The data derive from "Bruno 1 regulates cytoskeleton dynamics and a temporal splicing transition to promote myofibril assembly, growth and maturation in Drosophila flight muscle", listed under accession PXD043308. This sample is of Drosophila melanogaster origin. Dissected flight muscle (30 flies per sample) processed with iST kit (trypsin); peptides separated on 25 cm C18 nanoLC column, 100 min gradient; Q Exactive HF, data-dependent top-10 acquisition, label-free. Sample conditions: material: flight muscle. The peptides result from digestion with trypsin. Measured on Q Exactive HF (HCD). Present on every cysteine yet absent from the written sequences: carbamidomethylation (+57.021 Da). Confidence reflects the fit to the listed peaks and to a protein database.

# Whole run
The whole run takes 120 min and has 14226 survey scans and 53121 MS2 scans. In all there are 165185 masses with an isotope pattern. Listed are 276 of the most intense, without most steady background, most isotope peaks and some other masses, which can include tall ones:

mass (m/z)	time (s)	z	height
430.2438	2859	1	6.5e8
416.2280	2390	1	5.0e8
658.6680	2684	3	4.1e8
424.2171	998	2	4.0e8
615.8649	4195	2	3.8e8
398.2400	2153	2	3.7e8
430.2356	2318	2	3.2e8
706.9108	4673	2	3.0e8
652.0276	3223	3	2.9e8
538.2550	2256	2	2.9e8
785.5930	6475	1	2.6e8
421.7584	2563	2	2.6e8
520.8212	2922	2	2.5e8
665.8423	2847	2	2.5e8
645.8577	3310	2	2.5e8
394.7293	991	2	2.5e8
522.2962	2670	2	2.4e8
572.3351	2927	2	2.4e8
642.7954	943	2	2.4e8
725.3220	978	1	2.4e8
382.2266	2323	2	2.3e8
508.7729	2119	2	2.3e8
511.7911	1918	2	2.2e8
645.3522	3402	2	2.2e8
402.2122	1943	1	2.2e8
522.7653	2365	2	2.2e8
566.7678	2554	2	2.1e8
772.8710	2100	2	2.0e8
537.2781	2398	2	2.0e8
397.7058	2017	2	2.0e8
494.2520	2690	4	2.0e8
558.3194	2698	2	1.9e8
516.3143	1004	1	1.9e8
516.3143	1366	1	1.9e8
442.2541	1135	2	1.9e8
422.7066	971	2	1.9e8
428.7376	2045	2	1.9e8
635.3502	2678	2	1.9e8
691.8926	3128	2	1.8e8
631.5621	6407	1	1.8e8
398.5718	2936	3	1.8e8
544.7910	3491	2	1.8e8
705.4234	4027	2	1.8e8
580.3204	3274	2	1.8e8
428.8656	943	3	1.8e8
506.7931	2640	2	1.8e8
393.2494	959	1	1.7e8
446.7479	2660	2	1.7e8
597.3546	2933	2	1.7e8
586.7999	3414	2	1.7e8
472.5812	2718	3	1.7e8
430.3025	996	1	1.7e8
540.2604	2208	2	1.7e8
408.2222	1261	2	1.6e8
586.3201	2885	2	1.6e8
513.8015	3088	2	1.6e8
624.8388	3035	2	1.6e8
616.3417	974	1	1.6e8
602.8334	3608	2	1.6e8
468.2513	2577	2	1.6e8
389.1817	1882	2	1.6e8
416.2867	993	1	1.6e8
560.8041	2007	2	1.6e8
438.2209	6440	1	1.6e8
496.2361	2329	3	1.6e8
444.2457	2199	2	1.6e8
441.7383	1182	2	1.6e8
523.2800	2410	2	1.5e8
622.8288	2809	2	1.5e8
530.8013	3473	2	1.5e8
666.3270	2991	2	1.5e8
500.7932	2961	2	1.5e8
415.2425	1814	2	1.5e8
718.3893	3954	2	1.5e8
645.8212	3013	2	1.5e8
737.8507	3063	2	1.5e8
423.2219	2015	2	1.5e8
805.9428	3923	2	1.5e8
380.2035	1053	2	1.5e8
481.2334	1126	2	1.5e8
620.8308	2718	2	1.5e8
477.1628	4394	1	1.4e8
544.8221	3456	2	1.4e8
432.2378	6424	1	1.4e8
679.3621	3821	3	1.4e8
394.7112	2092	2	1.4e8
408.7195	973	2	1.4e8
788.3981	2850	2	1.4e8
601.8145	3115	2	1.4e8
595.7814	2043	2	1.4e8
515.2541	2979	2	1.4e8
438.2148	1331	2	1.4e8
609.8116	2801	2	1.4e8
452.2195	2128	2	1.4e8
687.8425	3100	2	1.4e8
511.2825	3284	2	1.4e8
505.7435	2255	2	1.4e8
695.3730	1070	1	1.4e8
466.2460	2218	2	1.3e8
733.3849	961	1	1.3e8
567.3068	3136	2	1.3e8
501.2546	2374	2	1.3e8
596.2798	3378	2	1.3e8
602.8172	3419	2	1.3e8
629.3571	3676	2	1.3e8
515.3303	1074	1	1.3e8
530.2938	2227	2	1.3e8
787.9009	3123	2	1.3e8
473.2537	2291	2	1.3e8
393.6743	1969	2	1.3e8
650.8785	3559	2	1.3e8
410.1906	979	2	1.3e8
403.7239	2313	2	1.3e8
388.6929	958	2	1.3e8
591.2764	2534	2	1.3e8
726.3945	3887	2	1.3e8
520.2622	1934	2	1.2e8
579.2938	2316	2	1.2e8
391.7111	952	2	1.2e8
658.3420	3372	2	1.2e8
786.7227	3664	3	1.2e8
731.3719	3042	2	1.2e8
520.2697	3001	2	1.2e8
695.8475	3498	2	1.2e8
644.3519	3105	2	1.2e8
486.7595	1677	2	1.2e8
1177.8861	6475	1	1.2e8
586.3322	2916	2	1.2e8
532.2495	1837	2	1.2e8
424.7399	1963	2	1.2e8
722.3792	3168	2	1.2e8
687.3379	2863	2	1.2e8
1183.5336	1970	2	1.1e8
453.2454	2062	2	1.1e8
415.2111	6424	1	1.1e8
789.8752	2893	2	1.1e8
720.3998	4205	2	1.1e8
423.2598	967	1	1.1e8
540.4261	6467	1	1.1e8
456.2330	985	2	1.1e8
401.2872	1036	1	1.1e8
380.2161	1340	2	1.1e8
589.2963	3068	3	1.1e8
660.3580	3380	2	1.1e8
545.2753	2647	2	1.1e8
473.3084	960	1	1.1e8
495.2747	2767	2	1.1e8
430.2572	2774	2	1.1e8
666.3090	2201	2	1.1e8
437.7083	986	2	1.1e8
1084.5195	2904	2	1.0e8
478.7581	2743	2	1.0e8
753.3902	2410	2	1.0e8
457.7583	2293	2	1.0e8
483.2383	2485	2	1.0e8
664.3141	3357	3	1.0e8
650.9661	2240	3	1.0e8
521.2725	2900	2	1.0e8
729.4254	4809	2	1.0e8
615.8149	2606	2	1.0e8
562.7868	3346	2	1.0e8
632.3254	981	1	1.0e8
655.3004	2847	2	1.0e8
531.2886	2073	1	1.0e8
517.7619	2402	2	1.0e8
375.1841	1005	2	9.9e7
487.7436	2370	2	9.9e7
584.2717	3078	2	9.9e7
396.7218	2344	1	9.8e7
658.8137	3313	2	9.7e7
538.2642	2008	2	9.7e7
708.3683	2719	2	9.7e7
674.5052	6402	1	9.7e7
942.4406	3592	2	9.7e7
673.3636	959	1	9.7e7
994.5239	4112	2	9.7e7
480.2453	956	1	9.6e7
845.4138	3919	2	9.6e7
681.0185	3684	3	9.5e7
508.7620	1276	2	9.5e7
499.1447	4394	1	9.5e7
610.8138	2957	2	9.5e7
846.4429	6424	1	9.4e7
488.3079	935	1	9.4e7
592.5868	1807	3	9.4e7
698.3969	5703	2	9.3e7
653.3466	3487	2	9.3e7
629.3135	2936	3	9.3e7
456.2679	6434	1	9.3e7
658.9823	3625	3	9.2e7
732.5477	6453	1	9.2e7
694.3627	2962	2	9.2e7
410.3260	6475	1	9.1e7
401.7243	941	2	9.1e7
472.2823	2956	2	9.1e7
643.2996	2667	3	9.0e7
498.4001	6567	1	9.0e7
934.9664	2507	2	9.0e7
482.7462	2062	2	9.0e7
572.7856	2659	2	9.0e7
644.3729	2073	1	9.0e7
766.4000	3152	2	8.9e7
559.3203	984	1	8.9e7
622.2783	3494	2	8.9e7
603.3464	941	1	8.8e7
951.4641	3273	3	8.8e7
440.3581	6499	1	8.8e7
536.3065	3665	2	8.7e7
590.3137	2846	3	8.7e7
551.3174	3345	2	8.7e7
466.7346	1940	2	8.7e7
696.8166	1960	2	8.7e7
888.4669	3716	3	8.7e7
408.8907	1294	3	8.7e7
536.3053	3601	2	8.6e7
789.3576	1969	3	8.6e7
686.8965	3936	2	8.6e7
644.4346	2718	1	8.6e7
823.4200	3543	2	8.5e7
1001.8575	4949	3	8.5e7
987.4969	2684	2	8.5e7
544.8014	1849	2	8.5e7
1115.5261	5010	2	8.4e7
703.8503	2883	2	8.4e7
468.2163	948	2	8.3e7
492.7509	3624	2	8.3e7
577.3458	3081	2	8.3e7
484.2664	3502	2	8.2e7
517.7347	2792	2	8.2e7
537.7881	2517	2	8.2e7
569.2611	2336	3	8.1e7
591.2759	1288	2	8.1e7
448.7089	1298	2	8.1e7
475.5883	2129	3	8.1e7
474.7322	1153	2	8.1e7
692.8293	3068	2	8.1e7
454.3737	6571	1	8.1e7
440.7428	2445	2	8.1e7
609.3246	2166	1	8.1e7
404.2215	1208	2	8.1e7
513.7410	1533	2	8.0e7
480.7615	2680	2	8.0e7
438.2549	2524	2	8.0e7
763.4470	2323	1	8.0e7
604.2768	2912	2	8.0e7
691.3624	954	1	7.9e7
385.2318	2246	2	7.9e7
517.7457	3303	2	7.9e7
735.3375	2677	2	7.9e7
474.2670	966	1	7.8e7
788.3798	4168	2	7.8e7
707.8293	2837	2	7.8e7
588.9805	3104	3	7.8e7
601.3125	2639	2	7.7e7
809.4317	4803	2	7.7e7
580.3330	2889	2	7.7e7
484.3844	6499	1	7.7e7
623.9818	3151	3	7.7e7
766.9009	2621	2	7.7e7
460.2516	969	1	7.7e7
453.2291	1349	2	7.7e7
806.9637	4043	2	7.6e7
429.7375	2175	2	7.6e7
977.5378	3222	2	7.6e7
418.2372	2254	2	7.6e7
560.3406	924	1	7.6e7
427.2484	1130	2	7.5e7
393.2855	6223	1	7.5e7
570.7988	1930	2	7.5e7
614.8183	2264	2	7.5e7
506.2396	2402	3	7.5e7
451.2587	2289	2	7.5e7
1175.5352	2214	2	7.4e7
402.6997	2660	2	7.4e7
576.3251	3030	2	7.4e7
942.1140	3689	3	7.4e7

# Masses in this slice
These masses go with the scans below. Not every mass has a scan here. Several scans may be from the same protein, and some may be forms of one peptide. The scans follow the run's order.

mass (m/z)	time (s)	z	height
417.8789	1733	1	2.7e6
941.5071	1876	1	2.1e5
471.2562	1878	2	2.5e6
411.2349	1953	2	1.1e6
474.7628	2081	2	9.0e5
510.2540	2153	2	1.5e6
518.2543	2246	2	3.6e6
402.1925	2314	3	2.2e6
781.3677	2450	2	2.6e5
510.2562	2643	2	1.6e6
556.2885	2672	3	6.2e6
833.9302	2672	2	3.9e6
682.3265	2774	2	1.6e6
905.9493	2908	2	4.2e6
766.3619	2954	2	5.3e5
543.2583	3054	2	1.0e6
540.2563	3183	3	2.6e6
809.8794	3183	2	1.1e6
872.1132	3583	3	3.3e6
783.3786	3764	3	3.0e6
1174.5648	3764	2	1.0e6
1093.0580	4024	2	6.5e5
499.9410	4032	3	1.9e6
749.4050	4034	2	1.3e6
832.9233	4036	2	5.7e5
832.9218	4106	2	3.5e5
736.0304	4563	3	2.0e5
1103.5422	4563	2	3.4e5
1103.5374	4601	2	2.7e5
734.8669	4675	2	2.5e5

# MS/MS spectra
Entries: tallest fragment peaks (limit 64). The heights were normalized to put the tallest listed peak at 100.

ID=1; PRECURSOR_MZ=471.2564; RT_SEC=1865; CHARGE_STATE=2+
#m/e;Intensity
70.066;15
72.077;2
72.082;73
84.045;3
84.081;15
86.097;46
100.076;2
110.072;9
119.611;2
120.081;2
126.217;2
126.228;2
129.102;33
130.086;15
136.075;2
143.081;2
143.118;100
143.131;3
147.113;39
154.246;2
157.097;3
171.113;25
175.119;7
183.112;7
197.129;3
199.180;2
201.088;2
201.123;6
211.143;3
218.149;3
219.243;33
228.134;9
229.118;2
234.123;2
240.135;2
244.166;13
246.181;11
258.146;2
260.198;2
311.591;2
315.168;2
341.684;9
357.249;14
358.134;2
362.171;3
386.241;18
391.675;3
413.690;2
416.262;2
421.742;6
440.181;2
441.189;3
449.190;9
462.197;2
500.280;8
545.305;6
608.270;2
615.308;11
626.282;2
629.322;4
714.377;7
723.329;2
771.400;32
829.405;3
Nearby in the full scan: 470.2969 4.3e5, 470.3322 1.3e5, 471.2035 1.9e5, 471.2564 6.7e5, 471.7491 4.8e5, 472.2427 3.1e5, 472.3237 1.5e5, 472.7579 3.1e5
First choice: AVGVDNPAAK, almost certain
From: T-complex protein 1 subunit beta (CCT2, Q9W392)
Matched peaks:
immonium P: 70.066
immonium V: 72.082
immonium K-NH3: 84.081
y1-H2O: 129.102
y1-NH3: 130.086
int AA: 143.081
a2: 143.118
y1: 147.113
int VG: 157.097
b2: 171.113
y2-NH3: 201.123
y2: 218.149
b3: 228.134
int PAA: 240.135
y4: 386.241
y5: 500.280
y6: 615.308
y7: 714.377
y8: 771.400

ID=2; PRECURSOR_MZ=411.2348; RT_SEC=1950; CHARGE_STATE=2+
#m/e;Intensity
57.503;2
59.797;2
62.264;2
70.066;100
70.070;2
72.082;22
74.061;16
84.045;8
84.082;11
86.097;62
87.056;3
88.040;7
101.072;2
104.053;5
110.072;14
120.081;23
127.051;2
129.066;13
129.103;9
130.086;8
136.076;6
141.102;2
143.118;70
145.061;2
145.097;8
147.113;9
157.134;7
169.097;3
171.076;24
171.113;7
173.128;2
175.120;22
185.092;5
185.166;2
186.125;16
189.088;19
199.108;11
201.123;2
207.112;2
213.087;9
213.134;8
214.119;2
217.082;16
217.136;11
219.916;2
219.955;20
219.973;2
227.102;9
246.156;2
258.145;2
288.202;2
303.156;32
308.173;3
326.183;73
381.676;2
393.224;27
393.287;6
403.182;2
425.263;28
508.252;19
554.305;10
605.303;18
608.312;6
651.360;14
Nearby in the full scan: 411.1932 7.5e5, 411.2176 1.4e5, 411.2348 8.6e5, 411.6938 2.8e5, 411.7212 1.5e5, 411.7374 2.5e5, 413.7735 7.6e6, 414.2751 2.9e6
First choice: GLPEHIR, more likely than not
From: LD20423p (Dmel\CG9641, Q9VQJ6), if the peptide is right
Matched peaks:
immonium P: 70.066
immonium E-H2O: 84.045
immonium L/I: 86.097
immonium H: 110.072
a2: 143.118
b2: 171.113
y1: 175.120
int PE-CO: 199.108
int PE: 227.102
y2: 288.202
y5++: 326.183
y3: 425.263
y4: 554.305
y5: 651.360

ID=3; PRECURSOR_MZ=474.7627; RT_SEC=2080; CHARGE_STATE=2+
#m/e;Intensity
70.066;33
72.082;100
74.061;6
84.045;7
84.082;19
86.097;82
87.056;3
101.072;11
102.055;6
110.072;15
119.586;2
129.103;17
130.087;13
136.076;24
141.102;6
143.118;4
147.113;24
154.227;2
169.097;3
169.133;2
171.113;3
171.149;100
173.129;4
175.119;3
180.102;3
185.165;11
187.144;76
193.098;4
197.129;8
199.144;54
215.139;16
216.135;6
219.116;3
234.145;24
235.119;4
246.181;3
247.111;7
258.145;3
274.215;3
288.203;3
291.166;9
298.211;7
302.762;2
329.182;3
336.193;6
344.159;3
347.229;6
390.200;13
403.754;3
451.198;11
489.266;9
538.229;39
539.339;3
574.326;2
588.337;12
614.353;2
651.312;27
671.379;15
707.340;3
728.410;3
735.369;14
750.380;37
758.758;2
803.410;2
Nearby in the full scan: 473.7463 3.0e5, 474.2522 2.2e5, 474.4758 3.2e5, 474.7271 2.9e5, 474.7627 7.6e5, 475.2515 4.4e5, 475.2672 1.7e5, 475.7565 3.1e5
First choice: VVVISCGSK, almost certain
From: LD20423p (Dmel\CG9641, Q9VQJ6)
Matched peaks:
immonium V: 72.082
immonium K-NH3: 84.082
immonium L/I: 86.097
y1-H2O: 129.103
y1-NH3: 130.087
y1: 147.113
a2: 171.149
b2: 199.144
y2-H2O: 216.135
y2: 234.145
y3: 291.166
b3: 298.211
y4: 451.198
y5: 538.229
y6: 651.312
y7: 750.380

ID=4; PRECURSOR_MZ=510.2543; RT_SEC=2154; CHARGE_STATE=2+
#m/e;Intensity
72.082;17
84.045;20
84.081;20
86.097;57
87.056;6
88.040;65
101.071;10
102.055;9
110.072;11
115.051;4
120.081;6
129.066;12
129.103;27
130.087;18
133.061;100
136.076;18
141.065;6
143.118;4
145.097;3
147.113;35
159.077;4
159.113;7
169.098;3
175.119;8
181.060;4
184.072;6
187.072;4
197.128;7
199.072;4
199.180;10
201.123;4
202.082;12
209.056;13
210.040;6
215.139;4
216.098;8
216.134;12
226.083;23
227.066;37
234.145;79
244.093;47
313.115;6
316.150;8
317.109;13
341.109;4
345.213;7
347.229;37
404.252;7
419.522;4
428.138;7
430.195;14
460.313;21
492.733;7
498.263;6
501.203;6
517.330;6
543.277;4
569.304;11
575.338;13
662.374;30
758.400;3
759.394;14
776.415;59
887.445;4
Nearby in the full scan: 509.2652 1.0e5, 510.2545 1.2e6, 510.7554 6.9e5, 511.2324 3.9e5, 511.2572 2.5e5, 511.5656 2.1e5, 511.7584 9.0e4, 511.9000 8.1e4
First choice: DQNSDLLSK, almost certain
From: LD20423p (Dmel\CG9641, Q9VQJ6)
Matched peaks:
immonium Q-NH3: 84.045
immonium K-NH3: 84.081
immonium L/I: 86.097
immonium N: 87.056
a1: 88.040
immonium Q: 101.071
y1-H2O: 129.103
y1-NH3: 130.087
y1: 147.113
int NS-H2O: 184.072
int LS: 201.123
int NS: 202.082
a2: 216.098
y2-H2O: 216.134
b2-H2O: 226.083
b2-NH3: 227.066
y2: 234.145
b2: 244.093
int SDL: 316.150
int NSD: 317.109
b3-NH3: 341.109
y3: 347.229
b4-NH3: 428.138
int NSDL: 430.195
y4: 460.313
y5: 575.338
y6: 662.374
y7-H2O: 758.400
y7-NH3: 759.394
y7: 776.415
y8-NH3: 887.445

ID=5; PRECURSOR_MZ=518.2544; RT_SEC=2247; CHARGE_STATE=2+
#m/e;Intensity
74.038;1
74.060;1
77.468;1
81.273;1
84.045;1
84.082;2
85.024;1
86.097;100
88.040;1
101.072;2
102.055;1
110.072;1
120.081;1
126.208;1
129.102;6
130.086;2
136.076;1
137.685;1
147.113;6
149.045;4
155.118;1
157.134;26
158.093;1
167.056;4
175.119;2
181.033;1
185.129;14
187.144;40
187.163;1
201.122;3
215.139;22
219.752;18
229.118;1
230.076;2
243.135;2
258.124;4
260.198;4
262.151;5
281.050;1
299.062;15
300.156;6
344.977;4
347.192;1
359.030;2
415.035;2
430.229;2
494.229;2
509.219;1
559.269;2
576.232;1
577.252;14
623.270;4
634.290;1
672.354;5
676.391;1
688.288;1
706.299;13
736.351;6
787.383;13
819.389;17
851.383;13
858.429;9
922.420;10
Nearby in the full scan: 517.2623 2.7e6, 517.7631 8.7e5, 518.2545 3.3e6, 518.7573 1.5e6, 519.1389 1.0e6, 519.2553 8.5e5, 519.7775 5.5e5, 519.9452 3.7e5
First choice: IADLEM[Oxidation]AEK, almost certain
From: T-complex protein 1 subunit beta (CCT2, Q9W392)
Matched peaks:
immonium E-H2O: 84.045
immonium K-NH3: 84.082
immonium L/I: 86.097
immonium D: 88.040
immonium E: 102.055
y1-H2O: 129.102
y1-NH3: 130.086
y1: 147.113
a2: 157.134
b2: 185.129
int DL-CO: 201.122
int LE-CO: 215.139
int DL: 229.118
int LE: 243.135
b3: 300.156
y3: 347.192
y4-CH4SO: 430.229
y4: 494.229
y5-CH4SO: 559.269
y5: 623.270
y6-CH4SO: 672.354
y6: 736.351
y7-CH4SO: 787.383
y7: 851.383
y8: 922.420

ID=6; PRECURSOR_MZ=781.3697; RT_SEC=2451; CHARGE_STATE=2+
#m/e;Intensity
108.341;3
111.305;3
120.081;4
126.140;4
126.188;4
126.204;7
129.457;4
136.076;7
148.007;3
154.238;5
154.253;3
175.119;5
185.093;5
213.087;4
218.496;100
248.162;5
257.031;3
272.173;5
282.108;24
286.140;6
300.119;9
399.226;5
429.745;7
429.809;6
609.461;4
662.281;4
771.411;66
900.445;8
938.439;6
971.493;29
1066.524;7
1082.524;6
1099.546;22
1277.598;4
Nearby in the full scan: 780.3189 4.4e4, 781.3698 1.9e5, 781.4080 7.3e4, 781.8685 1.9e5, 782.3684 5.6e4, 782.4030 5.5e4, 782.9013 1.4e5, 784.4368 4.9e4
First choice: DPSYQAEPGNTINR, almost certain
From: LD20423p (Dmel\CG9641, Q9VQJ6)
Matched peaks:
immonium Y: 136.076
y1: 175.119
a2: 185.093
b2: 213.087
b3-H2O: 282.108
b3: 300.119
b6: 662.281
y7: 771.411
y8: 900.445
y9: 971.493
y10-NH3: 1082.524
y10: 1099.546

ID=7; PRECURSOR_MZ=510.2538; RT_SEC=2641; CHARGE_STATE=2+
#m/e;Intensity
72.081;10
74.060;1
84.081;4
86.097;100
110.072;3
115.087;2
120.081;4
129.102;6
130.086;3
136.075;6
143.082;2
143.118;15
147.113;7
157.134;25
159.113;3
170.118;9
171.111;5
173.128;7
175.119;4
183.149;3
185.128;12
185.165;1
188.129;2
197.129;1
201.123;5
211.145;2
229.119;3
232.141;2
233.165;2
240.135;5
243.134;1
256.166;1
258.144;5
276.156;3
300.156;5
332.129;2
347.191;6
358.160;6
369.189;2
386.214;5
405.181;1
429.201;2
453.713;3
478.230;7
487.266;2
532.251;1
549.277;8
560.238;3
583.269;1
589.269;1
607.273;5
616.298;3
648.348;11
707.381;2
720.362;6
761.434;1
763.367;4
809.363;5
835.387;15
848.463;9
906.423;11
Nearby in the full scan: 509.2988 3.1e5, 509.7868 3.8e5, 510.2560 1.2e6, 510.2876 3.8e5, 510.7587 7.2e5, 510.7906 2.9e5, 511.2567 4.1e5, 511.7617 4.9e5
Against scan 5, this peptide measures about 16.00 Da lighter. The peaks in common include that scan's b2, b3, y1 and y3. Moved by the same mass: scan 5's y4 to 478.230, y5 to 607.273, y6 to 720.362, y7 to 835.387, y8 to 906.423.
First choice: IADLEMAEK, highly likely
From: T-complex protein 1 subunit beta (CCT2, Q9W392)
Matched peaks:
immonium K-NH3: 84.081
immonium L/I: 86.097
y1-H2O: 129.102
y1-NH3: 130.086
y1: 147.113
a2: 157.134
b2: 185.128
int DL-CO: 201.123
int DL: 229.119
int LE: 243.134
y2-H2O: 258.144
y2: 276.156
b3: 300.156
int EMA: 332.129
y3: 347.191
int DLE: 358.160
int ADLE: 429.201
y8++: 453.713
y4: 478.230
y5-H2O: 589.269
y5: 607.273
y6: 720.362
y7: 835.387
y8: 906.423

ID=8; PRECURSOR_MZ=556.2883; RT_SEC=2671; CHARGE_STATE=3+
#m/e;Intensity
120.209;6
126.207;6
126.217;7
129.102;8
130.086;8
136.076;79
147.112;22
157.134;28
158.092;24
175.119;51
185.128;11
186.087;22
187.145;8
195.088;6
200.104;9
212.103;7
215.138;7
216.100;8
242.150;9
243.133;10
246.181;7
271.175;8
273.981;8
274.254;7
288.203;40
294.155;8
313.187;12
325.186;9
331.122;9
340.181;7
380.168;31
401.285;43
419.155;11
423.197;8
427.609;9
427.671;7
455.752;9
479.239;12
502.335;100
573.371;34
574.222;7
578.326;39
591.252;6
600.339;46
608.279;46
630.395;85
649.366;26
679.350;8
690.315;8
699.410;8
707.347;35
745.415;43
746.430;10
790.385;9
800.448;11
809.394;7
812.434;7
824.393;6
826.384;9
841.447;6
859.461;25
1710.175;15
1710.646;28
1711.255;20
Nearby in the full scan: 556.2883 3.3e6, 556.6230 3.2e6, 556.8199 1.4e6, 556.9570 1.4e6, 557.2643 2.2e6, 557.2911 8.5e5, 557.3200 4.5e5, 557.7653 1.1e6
First choice: NAGHVEVTNDGATILR, almost certain
From: T-complex protein 1 subunit beta (CCT2, Q9W392)
Matched peaks:
a2: 158.092
y1: 175.119
b2: 186.087
int TI-CO: 187.145
int GH: 195.088
int TI: 215.138
int TN: 216.100
y2-NH3: 271.175
y2: 288.203
int GHV: 294.155
int TND: 331.122
b4: 380.168
y3: 401.285
int GHVE: 423.197
b5: 479.239
y4: 502.335
y5: 573.371
b6-NH3: 591.252
b6: 608.279
y6: 630.395
a7: 679.350
b7-NH3: 690.315
b7: 707.347
y7: 745.415
b8-H2O: 790.385
y8-H2O: 841.447
y8: 859.461

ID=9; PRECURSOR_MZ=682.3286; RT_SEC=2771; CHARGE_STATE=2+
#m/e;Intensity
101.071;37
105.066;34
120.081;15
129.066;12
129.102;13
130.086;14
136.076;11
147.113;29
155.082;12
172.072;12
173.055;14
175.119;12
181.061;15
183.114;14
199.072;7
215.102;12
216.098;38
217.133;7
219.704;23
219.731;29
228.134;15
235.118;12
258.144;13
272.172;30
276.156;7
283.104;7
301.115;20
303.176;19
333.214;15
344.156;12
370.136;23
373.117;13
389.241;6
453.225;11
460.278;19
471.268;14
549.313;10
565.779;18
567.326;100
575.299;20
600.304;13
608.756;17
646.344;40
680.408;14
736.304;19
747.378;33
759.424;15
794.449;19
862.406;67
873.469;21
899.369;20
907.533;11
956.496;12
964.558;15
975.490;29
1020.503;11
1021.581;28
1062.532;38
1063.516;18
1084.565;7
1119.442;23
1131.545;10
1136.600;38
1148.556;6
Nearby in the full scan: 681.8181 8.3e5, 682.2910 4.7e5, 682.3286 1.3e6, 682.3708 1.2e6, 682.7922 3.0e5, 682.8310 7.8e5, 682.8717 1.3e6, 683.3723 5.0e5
First choice: SQQM[Oxidation]NLADALEK, almost certain
From: Large ribosomal subunit protein mL62 (CG6094, C0MKK6)
Matched peaks:
immonium Q: 101.071
y1-H2O: 129.102
y1-NH3: 130.086
y1: 147.113
b2-NH3: 199.072
b2: 216.098
y2-H2O: 258.144
y2: 276.156
b3: 344.156
y3: 389.241
y4: 460.278
y10-H2O++: 565.779
y5: 575.299
y6: 646.344
y7: 759.424
y8: 873.469
y9: 1020.503
y10-CH4SO: 1084.565
y10-NH3: 1131.545
y10: 1148.556
Likely also present: GAVDGGLNIPHSVK [z=2] - b2 129.066, b3 228.134, y3 333.214, y5 567.326, y6 680.408, y7 794.449, y8 907.533, y9 964.558, y10 1021.581, y11 1136.600

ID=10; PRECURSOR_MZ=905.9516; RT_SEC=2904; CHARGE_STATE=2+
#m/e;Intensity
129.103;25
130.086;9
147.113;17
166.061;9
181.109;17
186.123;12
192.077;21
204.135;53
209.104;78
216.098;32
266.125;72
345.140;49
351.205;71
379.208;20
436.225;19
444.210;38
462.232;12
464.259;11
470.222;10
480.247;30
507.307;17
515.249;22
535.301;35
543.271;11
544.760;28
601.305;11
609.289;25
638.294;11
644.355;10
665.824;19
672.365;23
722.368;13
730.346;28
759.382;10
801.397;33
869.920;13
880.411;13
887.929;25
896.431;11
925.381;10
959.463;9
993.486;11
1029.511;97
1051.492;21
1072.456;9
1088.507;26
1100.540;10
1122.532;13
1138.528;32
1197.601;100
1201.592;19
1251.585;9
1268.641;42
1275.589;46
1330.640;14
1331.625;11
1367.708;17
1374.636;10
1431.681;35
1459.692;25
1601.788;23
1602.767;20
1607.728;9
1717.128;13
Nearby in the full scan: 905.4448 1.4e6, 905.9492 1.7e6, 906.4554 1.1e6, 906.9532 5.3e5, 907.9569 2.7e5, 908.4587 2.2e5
First choice: AHGIGVHSAEEIEEFGK as its M+1 isotope, highly likely
From: Failed axon connections (fax, Q95RI5)
Matched peaks:
y1-H2O: 129.103
y1-NH3: 130.086
y1: 147.113
a2: 181.109
y2-H2O: 186.123
y2: 204.135
b2: 209.104
b3: 266.125
y3: 351.205
b4: 379.208
b5: 436.225
y4-H2O: 462.232
y4: 480.247
a6: 507.307
b6: 535.301
b11++: 544.760
b12++: 601.305
y5: 609.289
y11++: 638.294
b13++: 665.824
b7: 672.365
y6: 722.368
b14++: 730.346
b8: 759.382
y15++: 801.397
y16++: 869.920
parent-H2O++: 896.431
b10: 959.463
y9: 1051.492
b11: 1088.507
y10: 1138.528
b12: 1201.592
y11: 1275.589
b13: 1330.640
y12: 1374.636
y13: 1431.681
b14: 1459.692
y15: 1601.788
Likely also present: SQEVVAPAPPSEETLEK [z=2] - b2 216.098, b3 345.140, b4 444.210, y9 1029.511, y11 1197.601, y12 1268.641, y13 1367.708

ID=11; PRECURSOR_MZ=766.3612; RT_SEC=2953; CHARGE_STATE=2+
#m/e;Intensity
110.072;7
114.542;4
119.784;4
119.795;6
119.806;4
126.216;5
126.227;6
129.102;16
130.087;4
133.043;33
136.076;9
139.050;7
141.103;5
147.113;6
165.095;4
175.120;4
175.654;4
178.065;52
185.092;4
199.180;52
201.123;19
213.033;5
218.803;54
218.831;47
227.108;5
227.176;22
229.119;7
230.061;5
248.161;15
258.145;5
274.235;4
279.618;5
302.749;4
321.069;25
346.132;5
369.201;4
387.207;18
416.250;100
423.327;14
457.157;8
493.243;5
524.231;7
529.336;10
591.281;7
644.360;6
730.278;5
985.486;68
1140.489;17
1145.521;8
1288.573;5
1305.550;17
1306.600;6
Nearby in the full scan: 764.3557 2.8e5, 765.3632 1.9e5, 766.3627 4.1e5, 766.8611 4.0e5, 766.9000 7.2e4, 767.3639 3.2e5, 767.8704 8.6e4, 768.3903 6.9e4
First choice: LICCPEDDIPATK, almost certain
From: LD20423p (Dmel\CG9641, Q9VQJ6)
Matched peaks:
y1-H2O: 129.102
y1-NH3: 130.087
immonium C(cam): 133.043
y1: 147.113
a2: 199.180
int DI-CO: 201.123
b2: 227.176
int DI: 229.119
y2: 248.161
int CC: 321.069
b3-H2O: 369.201
b3: 387.207
y4: 416.250
int PEDD: 457.157
y9++: 493.243
y5: 529.336
y6: 644.360
y9: 985.486
y10: 1145.521
y11: 1305.550

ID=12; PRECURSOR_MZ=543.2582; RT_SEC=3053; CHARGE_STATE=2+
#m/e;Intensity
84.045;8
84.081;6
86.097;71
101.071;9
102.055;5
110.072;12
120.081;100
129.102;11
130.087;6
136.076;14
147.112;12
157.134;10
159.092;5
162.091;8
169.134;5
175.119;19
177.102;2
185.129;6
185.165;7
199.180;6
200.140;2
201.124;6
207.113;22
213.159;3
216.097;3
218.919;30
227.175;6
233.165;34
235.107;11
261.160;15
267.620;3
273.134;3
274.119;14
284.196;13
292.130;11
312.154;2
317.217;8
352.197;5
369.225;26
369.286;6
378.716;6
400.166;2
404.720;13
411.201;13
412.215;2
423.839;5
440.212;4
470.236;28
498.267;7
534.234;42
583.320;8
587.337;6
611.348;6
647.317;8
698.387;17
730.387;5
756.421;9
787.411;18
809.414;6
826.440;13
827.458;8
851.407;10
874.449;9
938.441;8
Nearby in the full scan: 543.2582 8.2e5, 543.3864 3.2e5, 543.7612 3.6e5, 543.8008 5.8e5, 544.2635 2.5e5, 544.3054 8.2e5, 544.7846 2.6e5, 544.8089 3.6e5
First choice: FSGFIPM[Oxidation]DR, almost certain
From: Large ribosomal subunit protein mL62 (CG6094, C0MKK6)
Matched peaks:
immonium L/I: 86.097
immonium F: 120.081
y1: 175.119
a2: 207.113
b2: 235.107
y4++: 267.620
b3-H2O: 274.119
b3: 292.130
y4-CH4SO: 470.236
y4: 534.234
y5-CH4SO: 583.320
y5: 647.317
y6-CH4SO: 730.387
y7-CH4SO: 787.411
y7: 851.407
y8: 938.441
Likely also present: FLQSLEPPR [z=2] - b2 261.160, y3 369.225, y4 498.267, y5 611.348, y6 698.387, y7 826.440

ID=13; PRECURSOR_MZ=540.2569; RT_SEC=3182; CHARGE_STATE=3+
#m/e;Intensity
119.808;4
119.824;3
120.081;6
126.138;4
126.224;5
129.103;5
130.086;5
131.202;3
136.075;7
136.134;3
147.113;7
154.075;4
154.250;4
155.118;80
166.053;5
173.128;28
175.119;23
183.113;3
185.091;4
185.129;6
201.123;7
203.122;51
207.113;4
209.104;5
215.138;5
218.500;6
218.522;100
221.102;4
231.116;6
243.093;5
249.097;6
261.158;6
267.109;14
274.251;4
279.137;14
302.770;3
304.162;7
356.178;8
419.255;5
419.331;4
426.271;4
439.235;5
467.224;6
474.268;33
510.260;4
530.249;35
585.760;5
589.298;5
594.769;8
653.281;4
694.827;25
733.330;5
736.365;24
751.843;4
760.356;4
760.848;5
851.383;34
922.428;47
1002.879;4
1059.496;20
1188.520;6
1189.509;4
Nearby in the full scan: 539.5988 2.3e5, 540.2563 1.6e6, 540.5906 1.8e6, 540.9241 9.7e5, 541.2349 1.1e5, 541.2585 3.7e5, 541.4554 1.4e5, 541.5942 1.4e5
First choice: VMSIEHADFDGIER, almost certain
From: T-complex protein 1 subunit beta (CCT2, Q9W392)
Matched peaks:
immonium F: 120.081
int SI-CO: 173.128
y1: 175.119
int SI-H2O: 183.113
int SI: 201.123
a2: 203.122
int HA: 209.104
b2: 231.116
int EH-H2O: 249.097
int EH: 267.109
y2: 304.162
int SIEH: 467.224
y4: 474.268
y9++: 530.249
y10-H2O++: 585.760
y5: 589.298
y10++: 594.769
y12++: 694.827
y6: 736.365
y13-NH3++: 751.843
y13++: 760.356
y7: 851.383
y8: 922.428
y9: 1059.496
y10: 1188.520

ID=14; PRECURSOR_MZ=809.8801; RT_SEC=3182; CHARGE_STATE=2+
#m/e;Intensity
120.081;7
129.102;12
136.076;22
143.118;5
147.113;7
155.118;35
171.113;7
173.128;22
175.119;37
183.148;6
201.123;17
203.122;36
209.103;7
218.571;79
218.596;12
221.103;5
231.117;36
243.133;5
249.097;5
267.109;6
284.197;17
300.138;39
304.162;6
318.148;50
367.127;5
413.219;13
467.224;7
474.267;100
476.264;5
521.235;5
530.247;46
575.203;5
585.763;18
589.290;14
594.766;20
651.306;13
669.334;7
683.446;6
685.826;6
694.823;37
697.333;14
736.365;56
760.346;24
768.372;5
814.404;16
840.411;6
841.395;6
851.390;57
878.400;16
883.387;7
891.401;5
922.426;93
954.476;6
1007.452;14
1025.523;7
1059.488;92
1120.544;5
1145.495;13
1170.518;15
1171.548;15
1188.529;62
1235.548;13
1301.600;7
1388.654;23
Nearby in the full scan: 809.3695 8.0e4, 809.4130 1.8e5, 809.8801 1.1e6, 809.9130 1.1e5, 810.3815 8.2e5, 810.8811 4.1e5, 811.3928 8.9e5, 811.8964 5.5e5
Same neutral mass as scan 13, in a different charge state and at about the same time. The peaks in common include that scan's y7, y8, y9, y9++, y10, y10++, y12++ and y13++.
First choice: VMSIEHADFDGIER, almost certain
From: T-complex protein 1 subunit beta (CCT2, Q9W392)
Matched peaks:
immonium F: 120.081
int GI-CO: 143.118
int GI: 171.113
int SI-CO: 173.128
y1: 175.119
int SI: 201.123
a2: 203.122
int HA: 209.103
b2: 231.117
int IE: 243.133
int EH-H2O: 249.097
int EH: 267.109
b3-H2O: 300.138
y2: 304.162
b3: 318.148
b4-H2O: 413.219
int SIEH: 467.224
y4: 474.267
y9-H2O++: 521.235
y9++: 530.247
y10-H2O++: 585.763
y5: 589.290
y10++: 594.766
y11++: 651.306
y12-H2O++: 685.826
y12++: 694.823
b6: 697.333
y6: 736.365
y13++: 760.346
b7: 768.372
y7: 851.390
b8: 883.387
y8: 922.426
y9: 1059.488
b10: 1145.495
y10-H2O: 1170.518
y10: 1188.529
y11: 1301.600
y12: 1388.654

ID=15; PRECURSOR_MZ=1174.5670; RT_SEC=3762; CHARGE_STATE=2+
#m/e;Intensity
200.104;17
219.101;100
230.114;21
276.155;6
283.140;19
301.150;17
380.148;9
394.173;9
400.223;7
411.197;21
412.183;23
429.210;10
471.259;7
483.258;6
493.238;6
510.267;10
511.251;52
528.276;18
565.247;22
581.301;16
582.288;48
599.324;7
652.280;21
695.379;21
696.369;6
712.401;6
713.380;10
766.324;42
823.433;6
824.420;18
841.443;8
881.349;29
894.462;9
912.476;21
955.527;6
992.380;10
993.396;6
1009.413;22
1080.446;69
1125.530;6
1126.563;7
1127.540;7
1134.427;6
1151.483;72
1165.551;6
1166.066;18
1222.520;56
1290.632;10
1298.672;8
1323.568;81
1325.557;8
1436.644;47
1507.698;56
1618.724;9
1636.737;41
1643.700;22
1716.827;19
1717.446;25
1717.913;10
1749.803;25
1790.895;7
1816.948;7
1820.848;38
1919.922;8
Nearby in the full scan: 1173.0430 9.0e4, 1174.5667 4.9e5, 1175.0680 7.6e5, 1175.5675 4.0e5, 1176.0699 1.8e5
First choice: QATQVALEALTAAAQDNSSSDEK, almost certain
From: T-complex protein 1 subunit beta (CCT2, Q9W392)
Matched peaks:
b2: 200.104
int TQ: 230.114
y2: 276.155
b3-H2O: 283.140
b3: 301.150
int ATQV: 400.223
b4-H2O: 411.197
b4-NH3: 412.183
b4: 429.210
b5-H2O: 510.267
b5-NH3: 511.251
b5: 528.276
y5: 565.247
b6-H2O: 581.301
b6-NH3: 582.288
y6: 652.280
b7-NH3: 695.379
b7: 712.401
y7: 766.324
b8-H2O: 823.433
b8-NH3: 824.420
b8: 841.443
y8: 881.349
b9-H2O: 894.462
b9: 912.476
y9-NH3: 992.380
y9: 1009.413
y10: 1080.446
y11: 1151.483
parent-H2O++: 1165.551
y12: 1222.520
y13: 1323.568
y14: 1436.644
y15: 1507.698
y16-H2O: 1618.724
y16: 1636.737
y17: 1749.803
y18: 1820.848
y19: 1919.922

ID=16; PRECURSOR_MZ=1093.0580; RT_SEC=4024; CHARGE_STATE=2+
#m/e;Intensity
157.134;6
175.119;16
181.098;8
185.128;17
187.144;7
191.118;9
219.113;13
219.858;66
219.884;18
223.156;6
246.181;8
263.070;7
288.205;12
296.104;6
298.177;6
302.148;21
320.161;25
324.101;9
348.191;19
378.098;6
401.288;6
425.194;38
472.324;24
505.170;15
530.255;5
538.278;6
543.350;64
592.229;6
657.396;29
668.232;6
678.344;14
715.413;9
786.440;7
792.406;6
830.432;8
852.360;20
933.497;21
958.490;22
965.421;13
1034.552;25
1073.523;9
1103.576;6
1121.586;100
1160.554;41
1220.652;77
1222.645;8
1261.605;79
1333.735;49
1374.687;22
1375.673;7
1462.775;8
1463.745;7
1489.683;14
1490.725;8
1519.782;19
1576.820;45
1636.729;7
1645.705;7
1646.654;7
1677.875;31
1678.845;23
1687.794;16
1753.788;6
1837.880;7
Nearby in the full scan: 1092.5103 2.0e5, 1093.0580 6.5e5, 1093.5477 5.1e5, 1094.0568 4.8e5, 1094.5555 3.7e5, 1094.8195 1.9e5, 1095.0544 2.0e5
First choice: LAYCTGGEIVSTFENPSLVK, highly likely
From: T-complex protein 1 subunit beta (CCT2, Q9W392)
Matched peaks:
a2: 157.134
b2: 185.128
y2: 246.181
int YC-CO: 296.104
int PSL: 298.177
int YC: 324.101
b3: 348.191
y5: 543.350
y6: 657.396
y7: 786.440
y16-H2O++: 830.432
b8: 852.360
y8: 933.497
y9: 1034.552
y10-H2O: 1103.576
y10: 1121.586
y11: 1220.652
y12: 1333.735
y13: 1462.775
y14: 1519.782
y15: 1576.820
y16: 1677.875
y17: 1837.880

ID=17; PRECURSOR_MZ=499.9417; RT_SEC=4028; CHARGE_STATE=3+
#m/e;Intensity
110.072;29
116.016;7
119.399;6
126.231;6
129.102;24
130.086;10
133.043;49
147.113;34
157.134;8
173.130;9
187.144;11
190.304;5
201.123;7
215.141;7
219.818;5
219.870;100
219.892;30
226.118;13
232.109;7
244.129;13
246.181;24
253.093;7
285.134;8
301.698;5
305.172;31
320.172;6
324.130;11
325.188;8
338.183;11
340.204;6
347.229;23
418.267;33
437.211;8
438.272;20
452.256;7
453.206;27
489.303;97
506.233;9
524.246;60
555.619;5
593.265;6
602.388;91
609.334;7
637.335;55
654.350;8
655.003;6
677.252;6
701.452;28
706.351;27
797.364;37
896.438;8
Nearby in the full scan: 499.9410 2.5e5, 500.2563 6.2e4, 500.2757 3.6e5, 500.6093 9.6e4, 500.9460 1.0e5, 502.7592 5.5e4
First choice: SLHDALCVLAATVK, almost certain
From: T-complex protein 1 subunit beta (CCT2, Q9W392)
Matched peaks:
immonium H: 110.072
y1-H2O: 129.102
y1-NH3: 130.086
immonium C(cam): 133.043
y1: 147.113
a2: 173.130
b2: 201.123
int AAT-H2O: 226.118
int AAT: 244.129
y2: 246.181
int HD: 253.093
y6++: 301.698
b3-H2O: 320.172
int HDA: 324.130
b3: 338.183
y3: 347.229
y4: 418.267
b4: 453.206
y5: 489.303
b5-H2O: 506.233
b5: 524.246
y6: 602.388
a6: 609.334
b6: 637.335
y7: 701.452
b7: 797.364
b8: 896.438

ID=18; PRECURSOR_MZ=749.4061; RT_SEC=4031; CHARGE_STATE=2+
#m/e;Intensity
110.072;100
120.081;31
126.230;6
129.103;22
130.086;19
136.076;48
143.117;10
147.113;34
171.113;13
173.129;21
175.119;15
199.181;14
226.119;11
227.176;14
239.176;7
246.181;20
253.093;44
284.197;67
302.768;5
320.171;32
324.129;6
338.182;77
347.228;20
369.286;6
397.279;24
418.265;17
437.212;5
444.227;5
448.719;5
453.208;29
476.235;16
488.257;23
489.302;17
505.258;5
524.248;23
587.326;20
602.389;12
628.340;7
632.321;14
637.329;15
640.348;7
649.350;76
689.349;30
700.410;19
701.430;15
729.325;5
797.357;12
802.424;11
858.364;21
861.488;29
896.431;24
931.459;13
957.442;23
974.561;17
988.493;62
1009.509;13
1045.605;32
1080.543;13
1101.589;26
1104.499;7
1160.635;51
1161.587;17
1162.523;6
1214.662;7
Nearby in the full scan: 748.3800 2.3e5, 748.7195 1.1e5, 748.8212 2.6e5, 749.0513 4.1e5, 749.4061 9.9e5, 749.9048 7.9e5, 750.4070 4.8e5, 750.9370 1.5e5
Same neutral mass as scan 17, in a different charge state and at about the same time. Shared peaks include scan 17's b7, b8, y1, y2, y3, y4, y5 and y6.
First choice: SLHDALCVLAATVK, almost certain
From: T-complex protein 1 subunit beta (CCT2, Q9W392)
Matched peaks:
immonium H: 110.072
y1-H2O: 129.103
y1-NH3: 130.086
y1: 147.113
a2: 173.129
y2: 246.181
int HD: 253.093
b3-H2O: 320.171
int HDA: 324.129
b3: 338.182
y3: 347.228
y4: 418.265
int LHDA: 437.212
int ALCV: 444.227
b8++: 448.719
b4: 453.208
y5: 489.302
b9++: 505.258
b5: 524.248
y6: 602.389
b6: 637.329
y12-H2O++: 640.348
y12++: 649.350
b7: 797.357
y8: 861.488
b8: 896.431
y9: 974.561
b9: 1009.509
y10: 1045.605
b10: 1080.543
y11: 1160.635
Likely also present: GIILIGEIGGVAEEK [z=2] - b2 171.113, b3 284.197, b4 397.279, y4 476.235, y6 632.321, y7 689.349, y8 802.424, y10 988.493, y12 1214.662

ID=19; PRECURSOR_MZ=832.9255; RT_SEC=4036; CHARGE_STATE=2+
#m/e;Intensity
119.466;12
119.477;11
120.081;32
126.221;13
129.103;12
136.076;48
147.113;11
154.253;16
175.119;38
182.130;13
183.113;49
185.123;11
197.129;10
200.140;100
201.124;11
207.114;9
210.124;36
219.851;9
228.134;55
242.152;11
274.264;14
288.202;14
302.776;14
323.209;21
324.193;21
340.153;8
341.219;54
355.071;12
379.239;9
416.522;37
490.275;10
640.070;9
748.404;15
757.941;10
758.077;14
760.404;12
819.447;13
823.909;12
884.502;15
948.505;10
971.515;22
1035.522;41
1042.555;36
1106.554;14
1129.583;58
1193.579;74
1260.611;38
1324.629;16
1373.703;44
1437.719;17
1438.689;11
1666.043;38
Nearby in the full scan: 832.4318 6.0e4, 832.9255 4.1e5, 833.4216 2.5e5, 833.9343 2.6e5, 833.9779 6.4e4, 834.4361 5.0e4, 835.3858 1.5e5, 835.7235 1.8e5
First choice: QVLMSASEAAEM[Oxidation]ILR, almost certain
From: T-complex protein 1 subunit beta (CCT2, Q9W392)
Matched peaks:
y1: 175.119
a2: 200.140
b2-H2O: 210.124
b2: 228.134
y2: 288.202
b3-H2O: 323.209
b3-NH3: 324.193
b3: 341.219
y6: 748.404
y7: 819.447
parent-H2O++: 823.909
y9-CH4SO: 971.515
y9: 1035.522
y10-CH4SO: 1042.555
y10: 1106.554
y11-CH4SO: 1129.583
y11: 1193.579
y12: 1324.629
y13: 1437.719

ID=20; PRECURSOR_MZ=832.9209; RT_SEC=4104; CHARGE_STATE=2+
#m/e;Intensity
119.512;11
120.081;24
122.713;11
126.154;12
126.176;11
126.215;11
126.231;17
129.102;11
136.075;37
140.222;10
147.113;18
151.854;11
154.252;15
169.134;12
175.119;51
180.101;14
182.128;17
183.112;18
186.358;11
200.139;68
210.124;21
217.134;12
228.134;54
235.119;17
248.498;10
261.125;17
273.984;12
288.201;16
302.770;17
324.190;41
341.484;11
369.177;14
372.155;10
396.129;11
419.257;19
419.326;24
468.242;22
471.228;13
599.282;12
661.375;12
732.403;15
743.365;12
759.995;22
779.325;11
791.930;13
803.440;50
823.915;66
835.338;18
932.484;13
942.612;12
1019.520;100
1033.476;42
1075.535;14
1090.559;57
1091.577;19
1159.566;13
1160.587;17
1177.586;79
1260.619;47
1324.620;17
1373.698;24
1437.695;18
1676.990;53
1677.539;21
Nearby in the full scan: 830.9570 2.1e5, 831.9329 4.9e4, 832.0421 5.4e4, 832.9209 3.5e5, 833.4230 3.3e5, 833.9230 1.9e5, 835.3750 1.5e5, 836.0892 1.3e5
Same precursor as scan 19. A modification may sit on another residue here, which would move the fragments between the two sites. Shared peaks include that scan's b2, y1, y2, y12 and y13.
First choice: QVLM[Oxidation]SASEAAEMILR, almost certain
From: T-complex protein 1 subunit beta (CCT2, Q9W392)
Matched peaks:
y1: 175.119
a2: 200.139
b2-H2O: 210.124
b2: 228.134
int LM[Oxidation]: 261.125
y2: 288.201
b3-NH3: 324.190
b4-NH3: 471.228
y5: 661.375
y6: 732.403
y7: 803.440
parent-H2O++: 823.915
y8: 932.484
y9: 1019.520
y10: 1090.559
y11-H2O: 1159.566
y11: 1177.586
y12-CH4SO: 1260.619
y12: 1324.620
y13-CH4SO: 1373.698
y13: 1437.695

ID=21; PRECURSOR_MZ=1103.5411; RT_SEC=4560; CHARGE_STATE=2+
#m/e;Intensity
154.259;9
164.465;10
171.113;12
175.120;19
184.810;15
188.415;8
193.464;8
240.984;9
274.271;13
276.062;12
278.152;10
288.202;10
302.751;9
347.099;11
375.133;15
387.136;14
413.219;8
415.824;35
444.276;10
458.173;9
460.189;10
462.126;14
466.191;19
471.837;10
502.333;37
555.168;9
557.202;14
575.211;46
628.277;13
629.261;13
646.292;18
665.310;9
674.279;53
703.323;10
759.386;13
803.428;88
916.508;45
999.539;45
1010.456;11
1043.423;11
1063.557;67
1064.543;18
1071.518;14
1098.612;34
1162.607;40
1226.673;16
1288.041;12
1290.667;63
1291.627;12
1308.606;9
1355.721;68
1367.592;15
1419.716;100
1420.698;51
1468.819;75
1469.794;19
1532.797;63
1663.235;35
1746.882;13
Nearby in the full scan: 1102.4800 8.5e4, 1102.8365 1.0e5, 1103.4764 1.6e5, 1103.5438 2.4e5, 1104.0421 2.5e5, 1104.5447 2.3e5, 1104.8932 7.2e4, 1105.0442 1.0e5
First choice: LGECDVIEQVM[Oxidation]IGEDTLLR, almost certain
From: T-complex protein 1 subunit beta (CCT2, Q9W392)
Matched peaks:
b2: 171.113
y1: 175.120
int CD: 276.062
y2: 288.202
int GEC: 347.099
int CDV: 375.133
b4: 460.189
int GECD: 462.126
y4: 502.333
b5-H2O: 557.202
b5: 575.211
b6: 674.279
y7: 803.428
y8: 916.508
y9-CH4SO: 999.539
y9: 1063.557
y10-CH4SO: 1098.612
y10: 1162.607
y11-CH4SO: 1226.673
y11: 1290.667
y12-CH4SO: 1355.721
y12: 1419.716
y13: 1532.797
y15: 1746.882

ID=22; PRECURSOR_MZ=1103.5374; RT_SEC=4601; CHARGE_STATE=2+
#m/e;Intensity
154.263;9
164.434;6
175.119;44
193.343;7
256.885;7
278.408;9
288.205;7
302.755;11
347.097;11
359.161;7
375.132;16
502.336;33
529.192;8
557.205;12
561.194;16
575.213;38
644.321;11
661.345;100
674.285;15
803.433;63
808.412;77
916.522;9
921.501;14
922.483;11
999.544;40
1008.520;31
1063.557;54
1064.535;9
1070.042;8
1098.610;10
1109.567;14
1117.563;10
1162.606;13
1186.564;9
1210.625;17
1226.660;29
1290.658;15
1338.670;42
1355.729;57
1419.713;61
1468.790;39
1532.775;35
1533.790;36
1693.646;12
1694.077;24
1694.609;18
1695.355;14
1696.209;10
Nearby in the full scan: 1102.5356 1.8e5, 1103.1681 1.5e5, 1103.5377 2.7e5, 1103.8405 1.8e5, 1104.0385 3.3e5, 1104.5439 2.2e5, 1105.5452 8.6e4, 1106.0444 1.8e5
The same precursor as scan 21. Shared peaks include scan 21's y4, y7, y8, y9, y10, y11, y12 and y13.
First choice: LGECDVIEQVM[Oxidation]IGEDTLLR, almost certain
From: T-complex protein 1 subunit beta (CCT2, Q9W392)
Matched peaks:
y1: 175.119
y2: 288.205
int CDV: 375.132
y4: 502.336
b5-H2O: 557.205
b5: 575.213
b6: 674.285
y7: 803.433
y8: 916.522
y9-CH4SO: 999.544
y9: 1063.557
y10-CH4SO: 1098.610
y10: 1162.606
y11: 1290.658
y12: 1419.713
y13: 1532.775
y13 iso1: 1533.790

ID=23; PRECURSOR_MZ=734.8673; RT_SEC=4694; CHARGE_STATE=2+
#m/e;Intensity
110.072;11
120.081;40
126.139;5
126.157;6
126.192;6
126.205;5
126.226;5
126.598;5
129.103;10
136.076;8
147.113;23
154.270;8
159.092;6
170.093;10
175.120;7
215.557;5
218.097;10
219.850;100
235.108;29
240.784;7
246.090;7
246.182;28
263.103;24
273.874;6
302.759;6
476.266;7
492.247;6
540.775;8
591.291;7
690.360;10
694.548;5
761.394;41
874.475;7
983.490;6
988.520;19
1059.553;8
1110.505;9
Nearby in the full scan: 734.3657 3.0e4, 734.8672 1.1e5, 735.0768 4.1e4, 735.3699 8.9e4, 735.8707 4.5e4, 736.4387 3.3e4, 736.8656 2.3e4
First choice: DFFANLAVDAVMR, almost certain
From: T-complex protein 1 subunit beta (CCT2, Q9W392)
Matched peaks:
immonium F: 120.081
y1: 175.120
a2: 235.108
b2: 263.103
y4: 476.266
y5: 591.291
y6: 690.360
y7: 761.394
y8: 874.475
y9: 988.520
y10: 1059.553

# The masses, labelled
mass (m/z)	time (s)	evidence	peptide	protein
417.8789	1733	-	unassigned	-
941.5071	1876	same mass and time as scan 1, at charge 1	AVGVDNPAAK	CCT2
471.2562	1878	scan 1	AVGVDNPAAK	CCT2
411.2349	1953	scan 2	GLPEHIR (uncertain)	LD20423p (Q9VQJ6), if the peptide is right
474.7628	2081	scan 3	VVVISCGSK	LD20423p (Q9VQJ6)
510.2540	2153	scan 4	DQNSDLLSK	LD20423p (Q9VQJ6)
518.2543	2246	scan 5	IADLEM[Oxidation]AEK	CCT2
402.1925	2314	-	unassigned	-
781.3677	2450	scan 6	DPSYQAEPGNTINR	LD20423p (Q9VQJ6)
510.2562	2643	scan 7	IADLEMAEK	CCT2
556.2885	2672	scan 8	NAGHVEVTNDGATILR	CCT2
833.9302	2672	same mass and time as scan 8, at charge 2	NAGHVEVTNDGATILR	CCT2
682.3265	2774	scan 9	SQQM[Oxidation]NLADALEK	Large ribosomal subunit protein mL62 (C0MKK6)
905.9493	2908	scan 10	AHGIGVHSAEEIEEFGK as its M+1 isotope	fax
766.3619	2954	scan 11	LICCPEDDIPATK	LD20423p (Q9VQJ6)
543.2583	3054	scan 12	FSGFIPM[Oxidation]DR	Large ribosomal subunit protein mL62 (C0MKK6)
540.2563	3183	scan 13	VMSIEHADFDGIER	CCT2
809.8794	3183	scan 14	VMSIEHADFDGIER	CCT2
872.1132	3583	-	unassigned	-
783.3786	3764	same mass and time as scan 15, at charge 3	QATQVALEALTAAAQDNSSSDEK	CCT2
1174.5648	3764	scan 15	QATQVALEALTAAAQDNSSSDEK	CCT2
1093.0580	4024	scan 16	LAYCTGGEIVSTFENPSLVK	CCT2
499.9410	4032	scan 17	SLHDALCVLAATVK	CCT2
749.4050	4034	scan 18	SLHDALCVLAATVK	CCT2
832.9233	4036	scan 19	QVLMSASEAAEM[Oxidation]ILR	CCT2
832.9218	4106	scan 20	QVLM[Oxidation]SASEAAEMILR	CCT2
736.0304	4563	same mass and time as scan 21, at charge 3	LGECDVIEQVM[Oxidation]IGEDTLLR	CCT2
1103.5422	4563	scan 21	LGECDVIEQVM[Oxidation]IGEDTLLR	CCT2
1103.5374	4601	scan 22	LGECDVIEQVM[Oxidation]IGEDTLLR	CCT2
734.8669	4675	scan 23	DFFANLAVDAVMR	CCT2

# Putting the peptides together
- Scans 1, 5, 7, 8, 13, 14, 15, 16, 17, 18, 19, 20, 21, 22 and 23: 10 peptides of T-complex protein 1 subunit beta (CCT2, Q9W392). These scans cover residues 57-82, 132-154, 177-189, 264-272, 309-361, 389-402 and 502-516 of its 535 residues.
- Scans 3, 4, 6 and 11: 4 peptides of LD20423p (Dmel\CG9641, Q9VQJ6). These scans cover residues 96-109, 323-335, 358-366 and 381-389 of its 535 residues. Scan 2 may belong here too.
- Scans 9 and 12: 2 peptides of Large ribosomal subunit protein mL62 (CG6094, C0MKK6). These scans cover residues 61-69 and 135-146 of its 203 residues.